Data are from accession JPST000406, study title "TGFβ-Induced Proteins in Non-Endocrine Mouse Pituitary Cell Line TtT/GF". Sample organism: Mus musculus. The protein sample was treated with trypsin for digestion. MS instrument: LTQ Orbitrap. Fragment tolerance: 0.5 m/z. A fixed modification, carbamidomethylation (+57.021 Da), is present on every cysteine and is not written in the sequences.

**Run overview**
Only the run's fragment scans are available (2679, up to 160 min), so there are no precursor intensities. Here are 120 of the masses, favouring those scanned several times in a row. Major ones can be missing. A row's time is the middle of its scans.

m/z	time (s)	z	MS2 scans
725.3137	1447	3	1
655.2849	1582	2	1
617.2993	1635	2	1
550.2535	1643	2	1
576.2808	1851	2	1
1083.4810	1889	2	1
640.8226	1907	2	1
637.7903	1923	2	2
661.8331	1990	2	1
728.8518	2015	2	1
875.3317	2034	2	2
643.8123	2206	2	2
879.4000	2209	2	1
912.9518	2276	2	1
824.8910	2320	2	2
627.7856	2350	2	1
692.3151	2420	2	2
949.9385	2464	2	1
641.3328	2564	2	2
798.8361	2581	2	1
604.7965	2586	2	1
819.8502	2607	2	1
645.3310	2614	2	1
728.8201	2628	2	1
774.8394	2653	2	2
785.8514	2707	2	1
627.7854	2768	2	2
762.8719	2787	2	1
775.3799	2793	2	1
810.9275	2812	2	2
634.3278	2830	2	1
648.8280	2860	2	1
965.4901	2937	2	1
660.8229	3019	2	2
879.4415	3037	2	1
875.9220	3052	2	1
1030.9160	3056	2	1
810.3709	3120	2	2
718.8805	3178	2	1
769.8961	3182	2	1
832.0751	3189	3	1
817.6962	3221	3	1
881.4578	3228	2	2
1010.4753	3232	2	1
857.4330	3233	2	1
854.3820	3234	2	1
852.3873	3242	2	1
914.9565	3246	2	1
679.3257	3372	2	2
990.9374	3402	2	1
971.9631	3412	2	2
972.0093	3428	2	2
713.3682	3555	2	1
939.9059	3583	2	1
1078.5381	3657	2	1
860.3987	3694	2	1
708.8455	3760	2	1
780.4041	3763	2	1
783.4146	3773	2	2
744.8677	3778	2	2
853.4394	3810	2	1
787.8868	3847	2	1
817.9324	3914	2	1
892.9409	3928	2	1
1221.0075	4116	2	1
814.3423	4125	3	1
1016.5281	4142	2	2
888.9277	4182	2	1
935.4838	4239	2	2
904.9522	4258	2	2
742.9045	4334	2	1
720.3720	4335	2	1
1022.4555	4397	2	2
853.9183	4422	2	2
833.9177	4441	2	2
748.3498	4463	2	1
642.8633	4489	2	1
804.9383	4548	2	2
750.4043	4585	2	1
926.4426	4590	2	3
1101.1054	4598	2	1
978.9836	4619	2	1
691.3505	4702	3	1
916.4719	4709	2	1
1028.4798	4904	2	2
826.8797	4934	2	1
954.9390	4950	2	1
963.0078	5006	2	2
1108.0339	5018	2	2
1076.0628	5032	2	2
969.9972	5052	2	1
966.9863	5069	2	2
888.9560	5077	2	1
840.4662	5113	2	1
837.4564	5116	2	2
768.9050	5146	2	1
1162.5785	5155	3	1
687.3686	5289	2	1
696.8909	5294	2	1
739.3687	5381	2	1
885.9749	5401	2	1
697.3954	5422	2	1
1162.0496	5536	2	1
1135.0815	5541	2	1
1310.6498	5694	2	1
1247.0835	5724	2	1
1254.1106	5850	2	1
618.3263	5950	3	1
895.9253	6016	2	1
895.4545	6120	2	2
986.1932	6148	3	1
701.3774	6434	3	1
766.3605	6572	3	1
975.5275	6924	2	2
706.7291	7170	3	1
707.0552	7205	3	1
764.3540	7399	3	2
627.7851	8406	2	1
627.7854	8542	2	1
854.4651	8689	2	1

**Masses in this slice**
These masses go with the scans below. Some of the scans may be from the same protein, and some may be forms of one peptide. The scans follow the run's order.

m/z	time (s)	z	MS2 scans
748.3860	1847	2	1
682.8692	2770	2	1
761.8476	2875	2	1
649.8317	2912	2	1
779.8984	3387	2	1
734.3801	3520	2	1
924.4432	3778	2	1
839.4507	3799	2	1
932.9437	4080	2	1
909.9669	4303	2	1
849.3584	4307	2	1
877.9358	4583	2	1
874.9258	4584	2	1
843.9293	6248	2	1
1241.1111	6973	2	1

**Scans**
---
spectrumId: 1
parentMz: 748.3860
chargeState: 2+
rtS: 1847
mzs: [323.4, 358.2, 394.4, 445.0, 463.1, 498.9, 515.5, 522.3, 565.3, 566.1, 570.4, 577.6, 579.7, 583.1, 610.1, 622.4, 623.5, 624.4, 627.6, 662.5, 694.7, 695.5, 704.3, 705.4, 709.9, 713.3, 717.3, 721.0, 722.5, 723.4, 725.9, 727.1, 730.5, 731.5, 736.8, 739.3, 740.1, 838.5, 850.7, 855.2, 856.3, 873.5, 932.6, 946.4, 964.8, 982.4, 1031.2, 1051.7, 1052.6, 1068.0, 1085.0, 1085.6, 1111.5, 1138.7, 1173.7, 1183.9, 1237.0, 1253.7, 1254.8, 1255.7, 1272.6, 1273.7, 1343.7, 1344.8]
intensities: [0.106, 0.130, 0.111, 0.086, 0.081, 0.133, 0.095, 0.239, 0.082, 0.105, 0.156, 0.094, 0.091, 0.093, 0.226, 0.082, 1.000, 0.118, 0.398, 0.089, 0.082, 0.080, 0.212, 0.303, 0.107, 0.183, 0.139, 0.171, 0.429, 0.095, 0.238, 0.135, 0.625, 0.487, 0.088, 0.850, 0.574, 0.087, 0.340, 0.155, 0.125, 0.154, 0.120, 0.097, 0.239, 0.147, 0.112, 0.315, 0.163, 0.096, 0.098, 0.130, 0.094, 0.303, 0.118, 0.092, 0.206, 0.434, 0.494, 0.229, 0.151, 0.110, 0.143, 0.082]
Peptide call: LEDSSNQVTQAVAK(+6)
Chance of being right: 0.99
Protein: Utrophin (Utrn, E9Q6R7)
Labelled peaks: 323.4 y3 | 358.2 b3 | 394.4 y4 | 522.3 y5 | 623.5 y6 | 624.4 y6+i | 627.6 y12^2 | 722.5 y7 | 723.4 y7+i | 739.3 precursor-H2O^2 | 850.7 y8 | 873.5 b8 | 964.8 y9 | 1051.7 y10 | 1052.6 y10+i | 1085.6 b10-NH3 | 1138.7 y11 | 1173.7 b11 | 1253.7 y12 | 1254.8 b12-H2O | 1272.6 b12 | 1273.7 b12+i | 1343.7 b13 | 1344.8 b13+i

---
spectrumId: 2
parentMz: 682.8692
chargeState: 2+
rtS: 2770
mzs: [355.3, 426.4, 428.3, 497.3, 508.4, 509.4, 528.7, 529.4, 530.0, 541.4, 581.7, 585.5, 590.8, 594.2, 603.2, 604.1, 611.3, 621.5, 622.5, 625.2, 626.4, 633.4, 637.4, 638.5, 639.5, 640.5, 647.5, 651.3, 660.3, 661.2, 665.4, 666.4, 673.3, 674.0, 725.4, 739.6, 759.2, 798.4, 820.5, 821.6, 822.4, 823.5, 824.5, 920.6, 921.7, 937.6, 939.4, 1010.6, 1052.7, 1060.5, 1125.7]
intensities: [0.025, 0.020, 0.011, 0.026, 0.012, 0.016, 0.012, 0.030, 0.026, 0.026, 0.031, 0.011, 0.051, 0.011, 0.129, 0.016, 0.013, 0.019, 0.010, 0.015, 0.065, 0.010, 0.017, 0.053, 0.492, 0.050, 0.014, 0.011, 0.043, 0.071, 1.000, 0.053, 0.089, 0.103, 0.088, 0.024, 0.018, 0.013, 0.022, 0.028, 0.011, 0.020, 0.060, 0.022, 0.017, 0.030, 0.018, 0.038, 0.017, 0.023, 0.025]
Peptide call: LAQDLVVEAADSK(+6)
Chance of being right: 0.99
Protein: Dystonin (Dst, Q91ZU6)
Labelled peaks: 355.3 y3 | 497.3 y5 | 541.4 b5 | 640.5 b6 | 674.0 precursor-H2O^2 | 725.4 y7 | 739.6 b7 | 824.5 y8 | 920.6 y9-NH3 | 937.6 y9 | 1010.6 b10 | 1125.7 b11

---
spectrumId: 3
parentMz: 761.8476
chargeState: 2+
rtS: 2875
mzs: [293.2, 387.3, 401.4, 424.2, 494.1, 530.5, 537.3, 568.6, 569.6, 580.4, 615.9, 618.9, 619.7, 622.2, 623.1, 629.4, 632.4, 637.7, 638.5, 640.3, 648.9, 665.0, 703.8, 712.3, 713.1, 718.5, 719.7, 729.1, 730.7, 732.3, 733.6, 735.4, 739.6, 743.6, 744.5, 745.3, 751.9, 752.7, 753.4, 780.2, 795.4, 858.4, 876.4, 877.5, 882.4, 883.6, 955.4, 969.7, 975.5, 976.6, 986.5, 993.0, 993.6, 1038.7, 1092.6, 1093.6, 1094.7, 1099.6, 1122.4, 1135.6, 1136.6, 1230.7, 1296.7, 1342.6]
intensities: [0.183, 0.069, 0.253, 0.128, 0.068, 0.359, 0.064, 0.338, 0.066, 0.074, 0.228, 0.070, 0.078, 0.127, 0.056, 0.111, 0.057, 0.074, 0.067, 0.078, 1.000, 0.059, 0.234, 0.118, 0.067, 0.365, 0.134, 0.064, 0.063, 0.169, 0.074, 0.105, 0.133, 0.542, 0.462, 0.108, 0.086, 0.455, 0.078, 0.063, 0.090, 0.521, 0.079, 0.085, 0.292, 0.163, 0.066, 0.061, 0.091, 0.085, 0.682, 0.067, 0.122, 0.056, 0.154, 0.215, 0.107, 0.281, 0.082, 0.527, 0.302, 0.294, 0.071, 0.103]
Peptide call: YEMLQDNVEGYR(+6)
Chance of being right: 0.99
Protein: Nucleoprotein TPR (Tpr, F6ZDS4)
Labelled peaks: 293.2 b2 | 401.4 y3 | 424.2 b3 | 494.1 y8^2 | 530.5 y4 | 537.3 b4 | 615.9 y10^2 | 629.4 y5 | 743.6 y6 | 752.7 precursor-H2O^2 | 858.4 y7 | 876.4 b7-H2O | 877.5 b7-NH3 | 969.7 y8-NH3 | 975.5 b8-H2O | 986.5 y8 | 993.6 b8 | 1099.6 y9 | 1122.4 b9 | 1230.7 y10 | 1342.6 b11

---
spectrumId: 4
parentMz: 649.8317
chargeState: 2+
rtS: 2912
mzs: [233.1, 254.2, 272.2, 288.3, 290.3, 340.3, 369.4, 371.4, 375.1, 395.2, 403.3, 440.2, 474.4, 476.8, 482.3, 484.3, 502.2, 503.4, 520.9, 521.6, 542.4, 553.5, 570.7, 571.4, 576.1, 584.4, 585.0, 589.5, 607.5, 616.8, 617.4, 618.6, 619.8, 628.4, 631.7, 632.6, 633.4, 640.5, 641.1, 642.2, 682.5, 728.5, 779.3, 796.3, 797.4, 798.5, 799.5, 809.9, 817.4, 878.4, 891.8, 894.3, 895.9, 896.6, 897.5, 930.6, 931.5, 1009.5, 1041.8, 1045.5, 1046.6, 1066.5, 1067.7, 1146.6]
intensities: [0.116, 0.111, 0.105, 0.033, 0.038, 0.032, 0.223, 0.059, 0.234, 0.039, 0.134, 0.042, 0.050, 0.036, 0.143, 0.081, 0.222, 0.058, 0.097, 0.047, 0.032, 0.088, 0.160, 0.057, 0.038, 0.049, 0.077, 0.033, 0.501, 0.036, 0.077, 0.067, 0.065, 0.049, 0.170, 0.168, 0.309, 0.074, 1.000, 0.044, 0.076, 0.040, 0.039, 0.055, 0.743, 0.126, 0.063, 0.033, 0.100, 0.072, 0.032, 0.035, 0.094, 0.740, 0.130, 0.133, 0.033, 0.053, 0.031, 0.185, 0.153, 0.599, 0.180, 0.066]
Peptide call: MTGLVDEAIDTK(+6)
Chance of being right: 0.99
Protein: Vinculin (Vcl, Q64727)
Labelled peaks: 233.1 b2 | 254.2 y2 | 272.2 b3-H2O | 290.3 b3 | 369.4 y3 | 375.1 a4 | 403.3 b4 | 474.4 a5 | 482.3 y4 | 484.3 b5-H2O | 502.2 b5 | 503.4 b5+i | 553.5 y5 | 584.4 y11^2 | 617.4 b6 | 641.1 precursor-H2O^2 | 682.5 y6 | 728.5 b7-H2O | 779.3 y7-H2O | 797.4 y7 | 798.5 y7+i | 817.4 b8 | 878.4 y8-H2O | 896.6 y8 | 897.5 y8+i | 930.6 b9 | 931.5 b9+i | 1009.5 y9 | 1045.5 b10 | 1046.6 b10+i | 1066.5 y10 | 1067.7 y10+i | 1146.6 b11

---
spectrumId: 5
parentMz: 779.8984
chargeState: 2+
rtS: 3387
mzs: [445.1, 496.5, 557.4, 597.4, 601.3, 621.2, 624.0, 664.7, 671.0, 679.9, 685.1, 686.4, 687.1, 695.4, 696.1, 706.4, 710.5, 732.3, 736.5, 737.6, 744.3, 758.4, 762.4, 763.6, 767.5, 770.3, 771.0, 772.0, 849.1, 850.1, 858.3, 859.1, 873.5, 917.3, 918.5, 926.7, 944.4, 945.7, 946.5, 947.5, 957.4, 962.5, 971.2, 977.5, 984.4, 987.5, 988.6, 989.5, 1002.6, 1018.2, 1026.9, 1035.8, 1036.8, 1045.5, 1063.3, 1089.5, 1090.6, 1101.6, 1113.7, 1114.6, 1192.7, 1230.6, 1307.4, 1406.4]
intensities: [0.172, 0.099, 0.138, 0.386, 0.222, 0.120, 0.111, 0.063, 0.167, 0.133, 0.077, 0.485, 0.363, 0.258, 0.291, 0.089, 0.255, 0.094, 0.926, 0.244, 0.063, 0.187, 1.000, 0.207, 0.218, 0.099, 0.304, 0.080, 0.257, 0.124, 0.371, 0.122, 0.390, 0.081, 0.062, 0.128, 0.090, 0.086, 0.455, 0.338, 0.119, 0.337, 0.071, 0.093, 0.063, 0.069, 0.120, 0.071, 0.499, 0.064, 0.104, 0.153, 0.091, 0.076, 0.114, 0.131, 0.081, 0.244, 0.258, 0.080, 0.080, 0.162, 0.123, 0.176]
Peptide call: LSQEVEYLTEDVK(+6)
Chance of being right: 0.99
Protein: Nucleoprotein TPR (Tpr, F6ZDS4)
Labelled peaks: 557.4 b5 | 597.4 y5 | 679.9 y11^2 | 686.4 b6 | 710.5 y6 | 771.0 precursor-H2O^2 | 873.5 y7 | 962.5 b8 | 984.4 y8-H2O | 1002.6 y8 | 1045.5 b9-H2O | 1101.6 y9 | 1192.7 b10 | 1230.6 y10

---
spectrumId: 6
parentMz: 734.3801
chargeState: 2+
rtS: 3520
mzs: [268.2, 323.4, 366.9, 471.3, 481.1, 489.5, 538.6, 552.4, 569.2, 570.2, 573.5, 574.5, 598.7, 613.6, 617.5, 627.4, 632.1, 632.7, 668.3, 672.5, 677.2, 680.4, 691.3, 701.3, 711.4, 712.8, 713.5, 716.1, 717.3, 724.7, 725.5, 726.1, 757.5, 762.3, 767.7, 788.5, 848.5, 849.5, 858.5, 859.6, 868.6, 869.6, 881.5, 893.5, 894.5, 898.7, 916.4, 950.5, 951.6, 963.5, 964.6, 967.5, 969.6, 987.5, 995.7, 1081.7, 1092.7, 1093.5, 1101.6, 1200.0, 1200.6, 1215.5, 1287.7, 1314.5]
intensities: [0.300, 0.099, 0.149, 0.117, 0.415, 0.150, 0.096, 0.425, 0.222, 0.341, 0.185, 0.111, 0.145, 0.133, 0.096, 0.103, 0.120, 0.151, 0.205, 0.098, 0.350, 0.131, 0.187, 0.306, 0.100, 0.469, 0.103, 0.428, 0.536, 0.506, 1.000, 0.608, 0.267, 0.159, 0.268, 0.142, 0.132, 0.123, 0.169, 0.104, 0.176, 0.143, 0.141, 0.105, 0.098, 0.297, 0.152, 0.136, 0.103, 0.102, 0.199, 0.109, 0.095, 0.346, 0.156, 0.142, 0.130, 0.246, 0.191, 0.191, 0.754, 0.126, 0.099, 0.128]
Peptide call: DIELVMSQANVSR(+6)
Chance of being right: 0.99
Protein: Nascent polypeptide-associated complex subunit alpha (Naca, Q60817)
Labelled peaks: 268.2 y2 | 471.3 b4 | 481.1 y4 | 552.4 y5 | 570.2 b5 | 677.2 y12^2 | 680.4 y6 | 701.3 b6 | 725.5 precursor-H2O^2 | 767.7 y7 | 788.5 b7 | 881.5 y8-NH3 | 898.7 y8 or b8-H2O | 916.4 b8 | 969.6 b9-H2O | 987.5 b9 | 1092.7 y10-H2O | 1101.6 b10 | 1200.6 b11 | 1287.7 b12

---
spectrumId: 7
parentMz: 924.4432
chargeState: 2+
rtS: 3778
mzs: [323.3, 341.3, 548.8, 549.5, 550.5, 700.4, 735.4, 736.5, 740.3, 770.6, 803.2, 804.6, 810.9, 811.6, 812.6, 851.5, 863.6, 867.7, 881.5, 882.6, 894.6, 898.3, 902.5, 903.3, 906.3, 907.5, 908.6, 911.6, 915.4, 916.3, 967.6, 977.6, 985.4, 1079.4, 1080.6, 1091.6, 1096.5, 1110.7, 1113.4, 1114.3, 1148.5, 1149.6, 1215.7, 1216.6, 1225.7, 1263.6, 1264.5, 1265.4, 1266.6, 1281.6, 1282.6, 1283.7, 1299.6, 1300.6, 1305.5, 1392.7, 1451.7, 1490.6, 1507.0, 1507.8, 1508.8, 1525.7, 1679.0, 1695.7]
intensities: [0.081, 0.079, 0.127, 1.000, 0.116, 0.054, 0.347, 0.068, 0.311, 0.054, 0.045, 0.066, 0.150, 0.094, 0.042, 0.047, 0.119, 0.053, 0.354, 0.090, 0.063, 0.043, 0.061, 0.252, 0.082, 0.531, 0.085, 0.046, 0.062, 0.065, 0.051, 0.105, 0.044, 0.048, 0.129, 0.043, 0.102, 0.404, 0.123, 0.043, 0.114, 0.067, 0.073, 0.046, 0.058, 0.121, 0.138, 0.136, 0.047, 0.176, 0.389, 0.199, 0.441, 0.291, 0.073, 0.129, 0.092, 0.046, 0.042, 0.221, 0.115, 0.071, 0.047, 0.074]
Peptide call: NLIDEDGNNQWPEGLK(+6)
Chance of being right: 0.99
Protein: Importin-5 (Ipo5, Q8BKC5)
Labelled peaks: 323.3 y3 or b3-H2O | 341.3 b3 | 549.5 y5 | 550.5 y5+i | 700.4 b6 | 735.4 y6 | 736.5 y6+i | 740.3 b7-NH3 | 810.9 y14^2 | 863.6 y7 | 867.7 y15^2 | 915.4 precursor-H2O^2 | 967.6 b9-H2O | 977.6 y8 | 985.4 b9 | 1091.6 y9 | 1096.5 b10-NH3 | 1113.4 b10 | 1114.3 b10+i | 1148.5 y10 | 1149.6 y10+i | 1263.6 y11 | 1281.6 b11-H2O | 1282.6 b11-NH3 | 1283.7 b11-NH3+i | 1299.6 b11 | 1300.6 b11+i | 1392.7 y12 | 1490.6 y13-NH3 | 1507.8 y13 or b13-H2O | 1525.7 b13 | 1695.7 b15

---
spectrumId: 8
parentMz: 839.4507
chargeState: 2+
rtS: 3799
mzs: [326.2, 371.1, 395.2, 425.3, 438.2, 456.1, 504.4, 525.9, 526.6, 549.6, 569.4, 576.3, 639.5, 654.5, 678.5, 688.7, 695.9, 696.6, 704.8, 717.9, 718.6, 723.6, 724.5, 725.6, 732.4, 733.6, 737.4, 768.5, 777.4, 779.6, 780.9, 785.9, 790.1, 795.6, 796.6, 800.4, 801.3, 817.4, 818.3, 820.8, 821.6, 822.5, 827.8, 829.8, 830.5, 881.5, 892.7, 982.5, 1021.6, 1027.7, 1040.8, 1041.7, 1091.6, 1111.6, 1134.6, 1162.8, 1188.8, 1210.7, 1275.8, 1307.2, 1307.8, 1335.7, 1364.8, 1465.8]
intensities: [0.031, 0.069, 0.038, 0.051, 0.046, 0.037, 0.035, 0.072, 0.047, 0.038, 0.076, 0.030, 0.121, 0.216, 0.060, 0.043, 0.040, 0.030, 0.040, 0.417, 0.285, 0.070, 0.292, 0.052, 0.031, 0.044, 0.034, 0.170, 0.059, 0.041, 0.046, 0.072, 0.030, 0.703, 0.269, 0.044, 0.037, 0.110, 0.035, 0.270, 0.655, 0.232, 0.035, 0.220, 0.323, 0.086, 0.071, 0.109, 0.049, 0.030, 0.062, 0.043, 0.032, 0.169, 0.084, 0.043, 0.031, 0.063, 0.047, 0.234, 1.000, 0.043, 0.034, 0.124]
Peptide call: VLGTPVETIELTEDR(+6)
Chance of being right: 0.99
Protein: Multifunctional protein CAD (Cad, B2RQC6)
Labelled peaks: 371.1 b4 | 425.3 y3 | 549.6 b6-H2O | 639.5 y5 | 654.5 y11^2 | 678.5 b7-H2O | 696.6 b7 | 724.5 y13-H2O^2 | 733.6 y13^2 | 768.5 y6 | 779.6 b8-H2O | 790.1 y14^2 | 830.5 precursor-H2O^2 | 881.5 y7 | 892.7 b9-H2O | 982.5 y8 | 1021.6 b10-H2O | 1111.6 y9 | 1134.6 b11-H2O | 1210.7 y10 | 1307.8 y11 | 1364.8 b13-H2O | 1465.8 y13

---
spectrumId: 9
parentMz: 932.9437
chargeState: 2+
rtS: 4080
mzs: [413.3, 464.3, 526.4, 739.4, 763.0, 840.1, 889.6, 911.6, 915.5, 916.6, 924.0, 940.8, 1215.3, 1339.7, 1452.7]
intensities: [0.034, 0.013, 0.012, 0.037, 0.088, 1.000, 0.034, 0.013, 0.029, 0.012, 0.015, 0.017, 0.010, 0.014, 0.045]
Peptide call: GEPGPPDCDGPLFLPYK(+6)
Chance of being right: 0.90
Protein: Ribosome-binding protein 1 (Rrbp1, Q99PL5)
Labelled peaks: 413.3 y3 | 526.4 y4 | 763.0 y13^2 | 840.1 y15^2 | 1339.7 b13 | 1452.7 b14

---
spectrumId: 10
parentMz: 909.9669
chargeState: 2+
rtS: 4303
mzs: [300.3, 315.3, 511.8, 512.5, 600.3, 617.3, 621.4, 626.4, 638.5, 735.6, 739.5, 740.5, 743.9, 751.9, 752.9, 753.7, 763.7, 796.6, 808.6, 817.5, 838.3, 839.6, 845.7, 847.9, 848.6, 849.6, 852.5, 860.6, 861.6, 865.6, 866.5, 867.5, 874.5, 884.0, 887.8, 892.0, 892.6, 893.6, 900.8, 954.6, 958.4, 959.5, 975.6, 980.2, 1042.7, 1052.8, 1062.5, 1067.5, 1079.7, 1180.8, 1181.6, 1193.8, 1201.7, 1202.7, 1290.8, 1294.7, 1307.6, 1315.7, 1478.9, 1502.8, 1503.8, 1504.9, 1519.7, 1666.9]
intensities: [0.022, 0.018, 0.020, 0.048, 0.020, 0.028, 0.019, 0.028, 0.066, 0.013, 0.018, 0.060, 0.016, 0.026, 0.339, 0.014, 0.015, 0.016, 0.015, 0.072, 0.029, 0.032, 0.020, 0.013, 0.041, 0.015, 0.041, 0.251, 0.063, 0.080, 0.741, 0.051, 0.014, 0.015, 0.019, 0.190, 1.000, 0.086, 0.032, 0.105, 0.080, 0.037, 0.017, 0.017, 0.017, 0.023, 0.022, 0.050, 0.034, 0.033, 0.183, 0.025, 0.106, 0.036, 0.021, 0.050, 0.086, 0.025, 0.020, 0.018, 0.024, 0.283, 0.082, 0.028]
Peptide call: NAEPLINLDVNNPDFK(+6)
Chance of being right: 0.99
Protein: RNA transcription, translation and transport factor protein (RTRAF, Q9CQE8)
Labelled peaks: 300.3 y2 | 315.3 b3 | 512.5 y4 | 621.4 b6-NH3 | 626.4 y5 | 638.5 b6 | 740.5 y6 | 752.9 y13^2 | 817.5 y14^2 | 839.6 y7 | 848.6 b8-NH3 | 849.6 b8-NH3+i | 865.6 b8 | 954.6 y8 | 1062.5 b10-NH3 | 1067.5 y9 | 1079.7 b10 | 1181.6 y10 | 1193.8 b11 | 1290.8 b12-NH3 | 1294.7 y11 | 1307.6 b12 | 1504.9 y13 | 1519.7 b14 | 1666.9 b15

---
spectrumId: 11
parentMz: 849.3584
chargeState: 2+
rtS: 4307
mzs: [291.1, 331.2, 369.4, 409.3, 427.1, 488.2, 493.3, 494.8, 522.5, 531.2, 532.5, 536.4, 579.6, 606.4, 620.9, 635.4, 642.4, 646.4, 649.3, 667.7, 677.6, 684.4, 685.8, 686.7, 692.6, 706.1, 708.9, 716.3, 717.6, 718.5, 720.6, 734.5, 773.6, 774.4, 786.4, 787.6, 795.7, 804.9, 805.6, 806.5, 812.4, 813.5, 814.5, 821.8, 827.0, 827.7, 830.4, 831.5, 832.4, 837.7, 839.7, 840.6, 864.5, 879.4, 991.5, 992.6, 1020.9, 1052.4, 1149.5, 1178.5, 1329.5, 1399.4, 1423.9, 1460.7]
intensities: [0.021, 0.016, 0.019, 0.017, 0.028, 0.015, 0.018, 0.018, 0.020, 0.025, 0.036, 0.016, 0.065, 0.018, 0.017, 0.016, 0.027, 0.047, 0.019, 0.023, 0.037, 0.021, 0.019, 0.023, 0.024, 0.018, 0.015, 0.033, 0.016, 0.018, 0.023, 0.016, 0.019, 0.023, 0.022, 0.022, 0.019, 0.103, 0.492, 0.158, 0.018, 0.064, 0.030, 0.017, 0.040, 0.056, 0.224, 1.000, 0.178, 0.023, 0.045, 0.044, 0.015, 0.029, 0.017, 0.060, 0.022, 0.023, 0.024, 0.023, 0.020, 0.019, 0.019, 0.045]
Peptide call: AMDSDWFAQNYMGR(+6)
Chance of being right: 0.99
Protein: Trifunctional enzyme subunit beta, mitochondrial (Hadhb, Q99JY0)
Labelled peaks: 532.5 y4 | 646.4 y5 | 774.4 y6 | 804.9 y13-H2O^2 | 992.6 y8 | 1052.4 b9 | 1149.5 b10-NH3 | 1178.5 y9 | 1460.7 b12

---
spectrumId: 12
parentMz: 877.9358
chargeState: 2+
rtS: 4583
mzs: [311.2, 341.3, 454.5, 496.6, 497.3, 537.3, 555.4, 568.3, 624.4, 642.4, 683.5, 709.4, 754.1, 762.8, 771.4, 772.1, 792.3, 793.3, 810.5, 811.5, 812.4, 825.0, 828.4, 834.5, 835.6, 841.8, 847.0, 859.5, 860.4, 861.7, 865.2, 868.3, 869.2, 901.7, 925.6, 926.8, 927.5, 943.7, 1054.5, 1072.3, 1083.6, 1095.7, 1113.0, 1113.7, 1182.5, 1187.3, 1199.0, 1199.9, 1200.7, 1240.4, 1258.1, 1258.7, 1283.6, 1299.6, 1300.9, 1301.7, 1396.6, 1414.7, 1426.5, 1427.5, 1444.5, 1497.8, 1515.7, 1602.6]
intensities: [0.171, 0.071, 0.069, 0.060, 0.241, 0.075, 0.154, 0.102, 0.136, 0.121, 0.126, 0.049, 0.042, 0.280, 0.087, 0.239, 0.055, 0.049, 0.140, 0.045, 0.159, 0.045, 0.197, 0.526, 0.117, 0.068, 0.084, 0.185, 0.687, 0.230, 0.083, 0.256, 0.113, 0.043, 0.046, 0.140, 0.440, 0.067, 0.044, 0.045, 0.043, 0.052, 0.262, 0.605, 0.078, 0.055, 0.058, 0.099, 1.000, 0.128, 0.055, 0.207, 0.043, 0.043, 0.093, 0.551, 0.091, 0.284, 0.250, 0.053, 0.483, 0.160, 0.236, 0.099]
Peptide call: VLQLTSWDEDAWASK(+6)
Chance of being right: 0.99
Protein: Vinculin (Vcl, Q64727)
Labelled peaks: 311.2 y3 | 341.3 b3 | 454.5 b4 | 497.3 y4 | 537.3 b5-H2O | 555.4 b5 | 568.3 y5 | 624.4 b6-H2O | 642.4 b6 | 683.5 y6 | 762.8 y13-H2O^2 | 772.1 y13^2 | 810.5 b7-H2O | 812.4 y7 | 828.4 b7 | 925.6 b8-H2O | 927.5 y8 | 943.7 b8 | 1054.5 b9-H2O | 1113.7 y9 | 1182.5 y10-H2O | 1200.7 y10 | 1258.7 b11 | 1283.6 y11-H2O | 1301.7 y11 | 1396.6 y12-H2O | 1414.7 y12 | 1444.5 b12 | 1497.8 b13-H2O | 1515.7 b13 | 1602.6 b14

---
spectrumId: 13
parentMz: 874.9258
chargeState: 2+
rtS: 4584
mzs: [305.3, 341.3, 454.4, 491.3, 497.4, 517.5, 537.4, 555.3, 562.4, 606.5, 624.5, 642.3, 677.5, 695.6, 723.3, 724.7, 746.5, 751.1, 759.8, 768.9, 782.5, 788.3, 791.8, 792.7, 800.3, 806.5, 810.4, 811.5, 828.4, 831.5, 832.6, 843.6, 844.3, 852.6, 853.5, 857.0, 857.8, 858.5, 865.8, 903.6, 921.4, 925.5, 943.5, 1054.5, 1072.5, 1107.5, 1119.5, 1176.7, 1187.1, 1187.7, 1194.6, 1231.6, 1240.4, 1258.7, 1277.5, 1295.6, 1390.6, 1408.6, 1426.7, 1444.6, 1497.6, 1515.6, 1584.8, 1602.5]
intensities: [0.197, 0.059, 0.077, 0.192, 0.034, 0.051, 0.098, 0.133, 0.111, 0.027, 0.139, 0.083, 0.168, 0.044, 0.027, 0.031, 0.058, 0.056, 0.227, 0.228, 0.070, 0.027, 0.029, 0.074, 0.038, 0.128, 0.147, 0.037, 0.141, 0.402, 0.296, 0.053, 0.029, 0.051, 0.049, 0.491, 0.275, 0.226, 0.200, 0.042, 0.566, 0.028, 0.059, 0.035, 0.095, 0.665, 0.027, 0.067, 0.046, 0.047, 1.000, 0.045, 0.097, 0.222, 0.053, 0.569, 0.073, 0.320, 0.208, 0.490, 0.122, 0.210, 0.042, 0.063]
Compared with scan 12, this peptide measures about 6.02 Da lighter. Recurring here: that scan's b3, b4, b5, b6, b7, b8, b11 and b12. Moved by the same mass: that scan's y3 to 305.3, y4 to 491.3, y5 to 562.4, y6 to 677.5, y7 to 806.5.
Peptide call: VLQLTSWDEDAWASK
Chance of being right: 0.99
Protein: Vinculin (Vcl, Q64727)
Labelled peaks: 305.3 y3 | 341.3 b3 | 454.4 b4 | 491.3 y4 | 537.4 b5-H2O | 555.3 b5 | 562.4 y5 | 624.5 b6-H2O | 642.3 b6 | 677.5 y6 | 759.8 y13-H2O^2 | 768.9 y13^2 | 788.3 y7-H2O | 806.5 y7 | 810.4 b7-H2O | 828.4 b7 | 865.8 precursor-H2O^2 | 921.4 y8 | 925.5 b8-H2O | 943.5 b8 | 1054.5 b9-H2O | 1072.5 b9 | 1107.5 y9 | 1187.7 b10 | 1194.6 y10 | 1258.7 b11 | 1277.5 y11-H2O | 1295.6 y11 | 1390.6 y12-H2O | 1408.6 y12 | 1426.7 b12-H2O | 1444.6 b12 | 1497.6 b13-H2O | 1584.8 b14-H2O

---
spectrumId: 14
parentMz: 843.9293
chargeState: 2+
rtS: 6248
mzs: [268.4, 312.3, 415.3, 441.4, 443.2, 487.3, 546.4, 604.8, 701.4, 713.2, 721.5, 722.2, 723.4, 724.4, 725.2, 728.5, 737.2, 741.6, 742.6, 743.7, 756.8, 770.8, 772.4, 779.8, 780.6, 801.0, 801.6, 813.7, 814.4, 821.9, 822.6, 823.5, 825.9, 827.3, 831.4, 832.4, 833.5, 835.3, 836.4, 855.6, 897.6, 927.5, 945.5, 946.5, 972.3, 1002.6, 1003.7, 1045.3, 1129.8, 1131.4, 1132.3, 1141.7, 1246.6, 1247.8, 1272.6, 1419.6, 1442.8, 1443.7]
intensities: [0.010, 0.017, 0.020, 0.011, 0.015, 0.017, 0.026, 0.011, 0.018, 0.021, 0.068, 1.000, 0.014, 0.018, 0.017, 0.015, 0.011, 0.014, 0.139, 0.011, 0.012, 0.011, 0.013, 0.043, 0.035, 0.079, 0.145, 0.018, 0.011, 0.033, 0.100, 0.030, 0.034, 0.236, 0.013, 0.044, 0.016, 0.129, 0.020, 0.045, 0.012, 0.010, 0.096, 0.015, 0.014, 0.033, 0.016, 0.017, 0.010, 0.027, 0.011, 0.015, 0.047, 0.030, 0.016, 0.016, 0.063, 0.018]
Peptide call: MLPVDEFLPVMFDK(+6)
Chance of being right: 0.99
Protein: Procollagen galactosyltransferase 1 (Colgalt1, Q8K297)
Labelled peaks: 546.4 y4 | 722.2 y12^2 | 742.6 y6 | 743.7 y6+i | 832.4 b7 | 833.5 b7+i | 835.3 precursor-H2O^2 | 855.6 y7 | 945.5 b8 | 946.5 b8+i | 1002.6 y8 | 1003.7 y8+i | 1246.6 y10 | 1247.8 y10+i | 1442.8 y12 | 1443.7 y12+i

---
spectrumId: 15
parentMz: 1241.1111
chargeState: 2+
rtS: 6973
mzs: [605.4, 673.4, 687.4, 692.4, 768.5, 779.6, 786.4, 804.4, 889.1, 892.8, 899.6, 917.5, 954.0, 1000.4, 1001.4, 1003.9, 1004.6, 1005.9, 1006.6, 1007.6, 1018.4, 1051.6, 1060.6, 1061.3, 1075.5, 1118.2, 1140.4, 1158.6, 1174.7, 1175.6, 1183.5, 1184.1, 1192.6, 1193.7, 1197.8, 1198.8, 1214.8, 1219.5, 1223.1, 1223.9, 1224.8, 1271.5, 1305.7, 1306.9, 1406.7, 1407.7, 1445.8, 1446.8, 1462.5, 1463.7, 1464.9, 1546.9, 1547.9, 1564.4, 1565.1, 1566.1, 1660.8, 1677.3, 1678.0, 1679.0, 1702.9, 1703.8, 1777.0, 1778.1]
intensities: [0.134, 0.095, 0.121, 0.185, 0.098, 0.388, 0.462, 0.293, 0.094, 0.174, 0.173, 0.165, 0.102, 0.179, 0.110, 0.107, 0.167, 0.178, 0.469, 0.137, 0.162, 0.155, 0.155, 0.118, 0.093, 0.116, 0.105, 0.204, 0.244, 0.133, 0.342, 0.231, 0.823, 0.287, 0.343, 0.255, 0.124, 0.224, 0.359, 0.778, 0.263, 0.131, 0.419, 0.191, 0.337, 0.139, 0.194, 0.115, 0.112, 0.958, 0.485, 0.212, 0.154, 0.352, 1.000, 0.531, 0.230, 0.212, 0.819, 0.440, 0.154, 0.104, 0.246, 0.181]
Peptide call: DMDLTEVITGTLWNLSSHDSIK(+6)
Chance of being right: 0.99
Protein: Catenin delta-1 (Ctnnd1, P30999)
Labelled peaks: 605.4 y5 | 687.4 b6-H2O | 692.4 y6 | 779.6 y7 | 786.4 b7-H2O | 804.4 b7 | 889.1 y16^2 | 892.8 y8 | 899.6 b8-H2O | 917.5 b8 | 1000.4 b9-H2O | 1001.4 b9-H2O+i | 1006.6 y9 | 1007.6 y9+i | 1018.4 b9 | 1060.6 y19^2 | 1075.5 b10 | 1118.2 y20^2 | 1158.6 b11-H2O | 1174.7 y10-H2O or y21-H2O^2 | 1183.5 y21^2 | 1192.6 y10 | 1193.7 y10+i | 1271.5 b12-H2O | 1305.7 y11 | 1406.7 y12 | 1407.7 y12+i | 1445.8 y13-H2O | 1446.8 y13-H2O+i | 1463.7 y13 | 1464.9 y13+i | 1546.9 y14-H2O | 1547.9 y14-H2O+i | 1565.1 y14 | 1566.1 y14+i | 1660.8 y15-NH3 | 1678.0 y15 | 1679.0 y15+i | 1702.9 b15 | 1703.8 b15+i | 1777.0 y16 | 1778.1 y16+i

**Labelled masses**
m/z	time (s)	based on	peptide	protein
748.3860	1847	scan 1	LEDSSNQVTQAVAK(+6)	Utrn
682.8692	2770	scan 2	LAQDLVVEAADSK(+6)	Dst
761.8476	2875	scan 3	YEMLQDNVEGYR(+6)	Tpr
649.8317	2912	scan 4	MTGLVDEAIDTK(+6)	Vcl
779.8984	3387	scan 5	LSQEVEYLTEDVK(+6)	Tpr
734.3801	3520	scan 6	DIELVMSQANVSR(+6)	Naca
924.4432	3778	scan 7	NLIDEDGNNQWPEGLK(+6)	Ipo5
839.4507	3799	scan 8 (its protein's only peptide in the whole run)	VLGTPVETIELTEDR(+6)	Cad (rests on one peptide)
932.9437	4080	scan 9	GEPGPPDCDGPLFLPYK(+6)	Rrbp1
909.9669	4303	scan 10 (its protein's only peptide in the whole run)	NAEPLINLDVNNPDFK(+6)	RTRAF (rests on one peptide)
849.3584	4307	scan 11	AMDSDWFAQNYMGR(+6)	Hadhb
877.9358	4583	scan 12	VLQLTSWDEDAWASK(+6)	Vcl
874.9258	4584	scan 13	VLQLTSWDEDAWASK	Vcl
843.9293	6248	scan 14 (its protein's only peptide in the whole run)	MLPVDEFLPVMFDK(+6)	Colgalt1 (rests on one peptide)
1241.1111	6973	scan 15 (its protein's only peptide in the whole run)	DMDLTEVITGTLWNLSSHDSIK(+6)	Ctnnd1 (rests on one peptide)

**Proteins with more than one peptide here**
- Scans 3 and 5: 2 peptides of Nucleoprotein TPR (Tpr, F6ZDS4). These scans cover residues 208-220 and 799-810 of its 2431 residues.
- Scans 4, 12 and 13: 2 peptides of Vinculin (Vcl, Q64727). These scans cover residues 247-261 and 709-720 of its 1066 residues.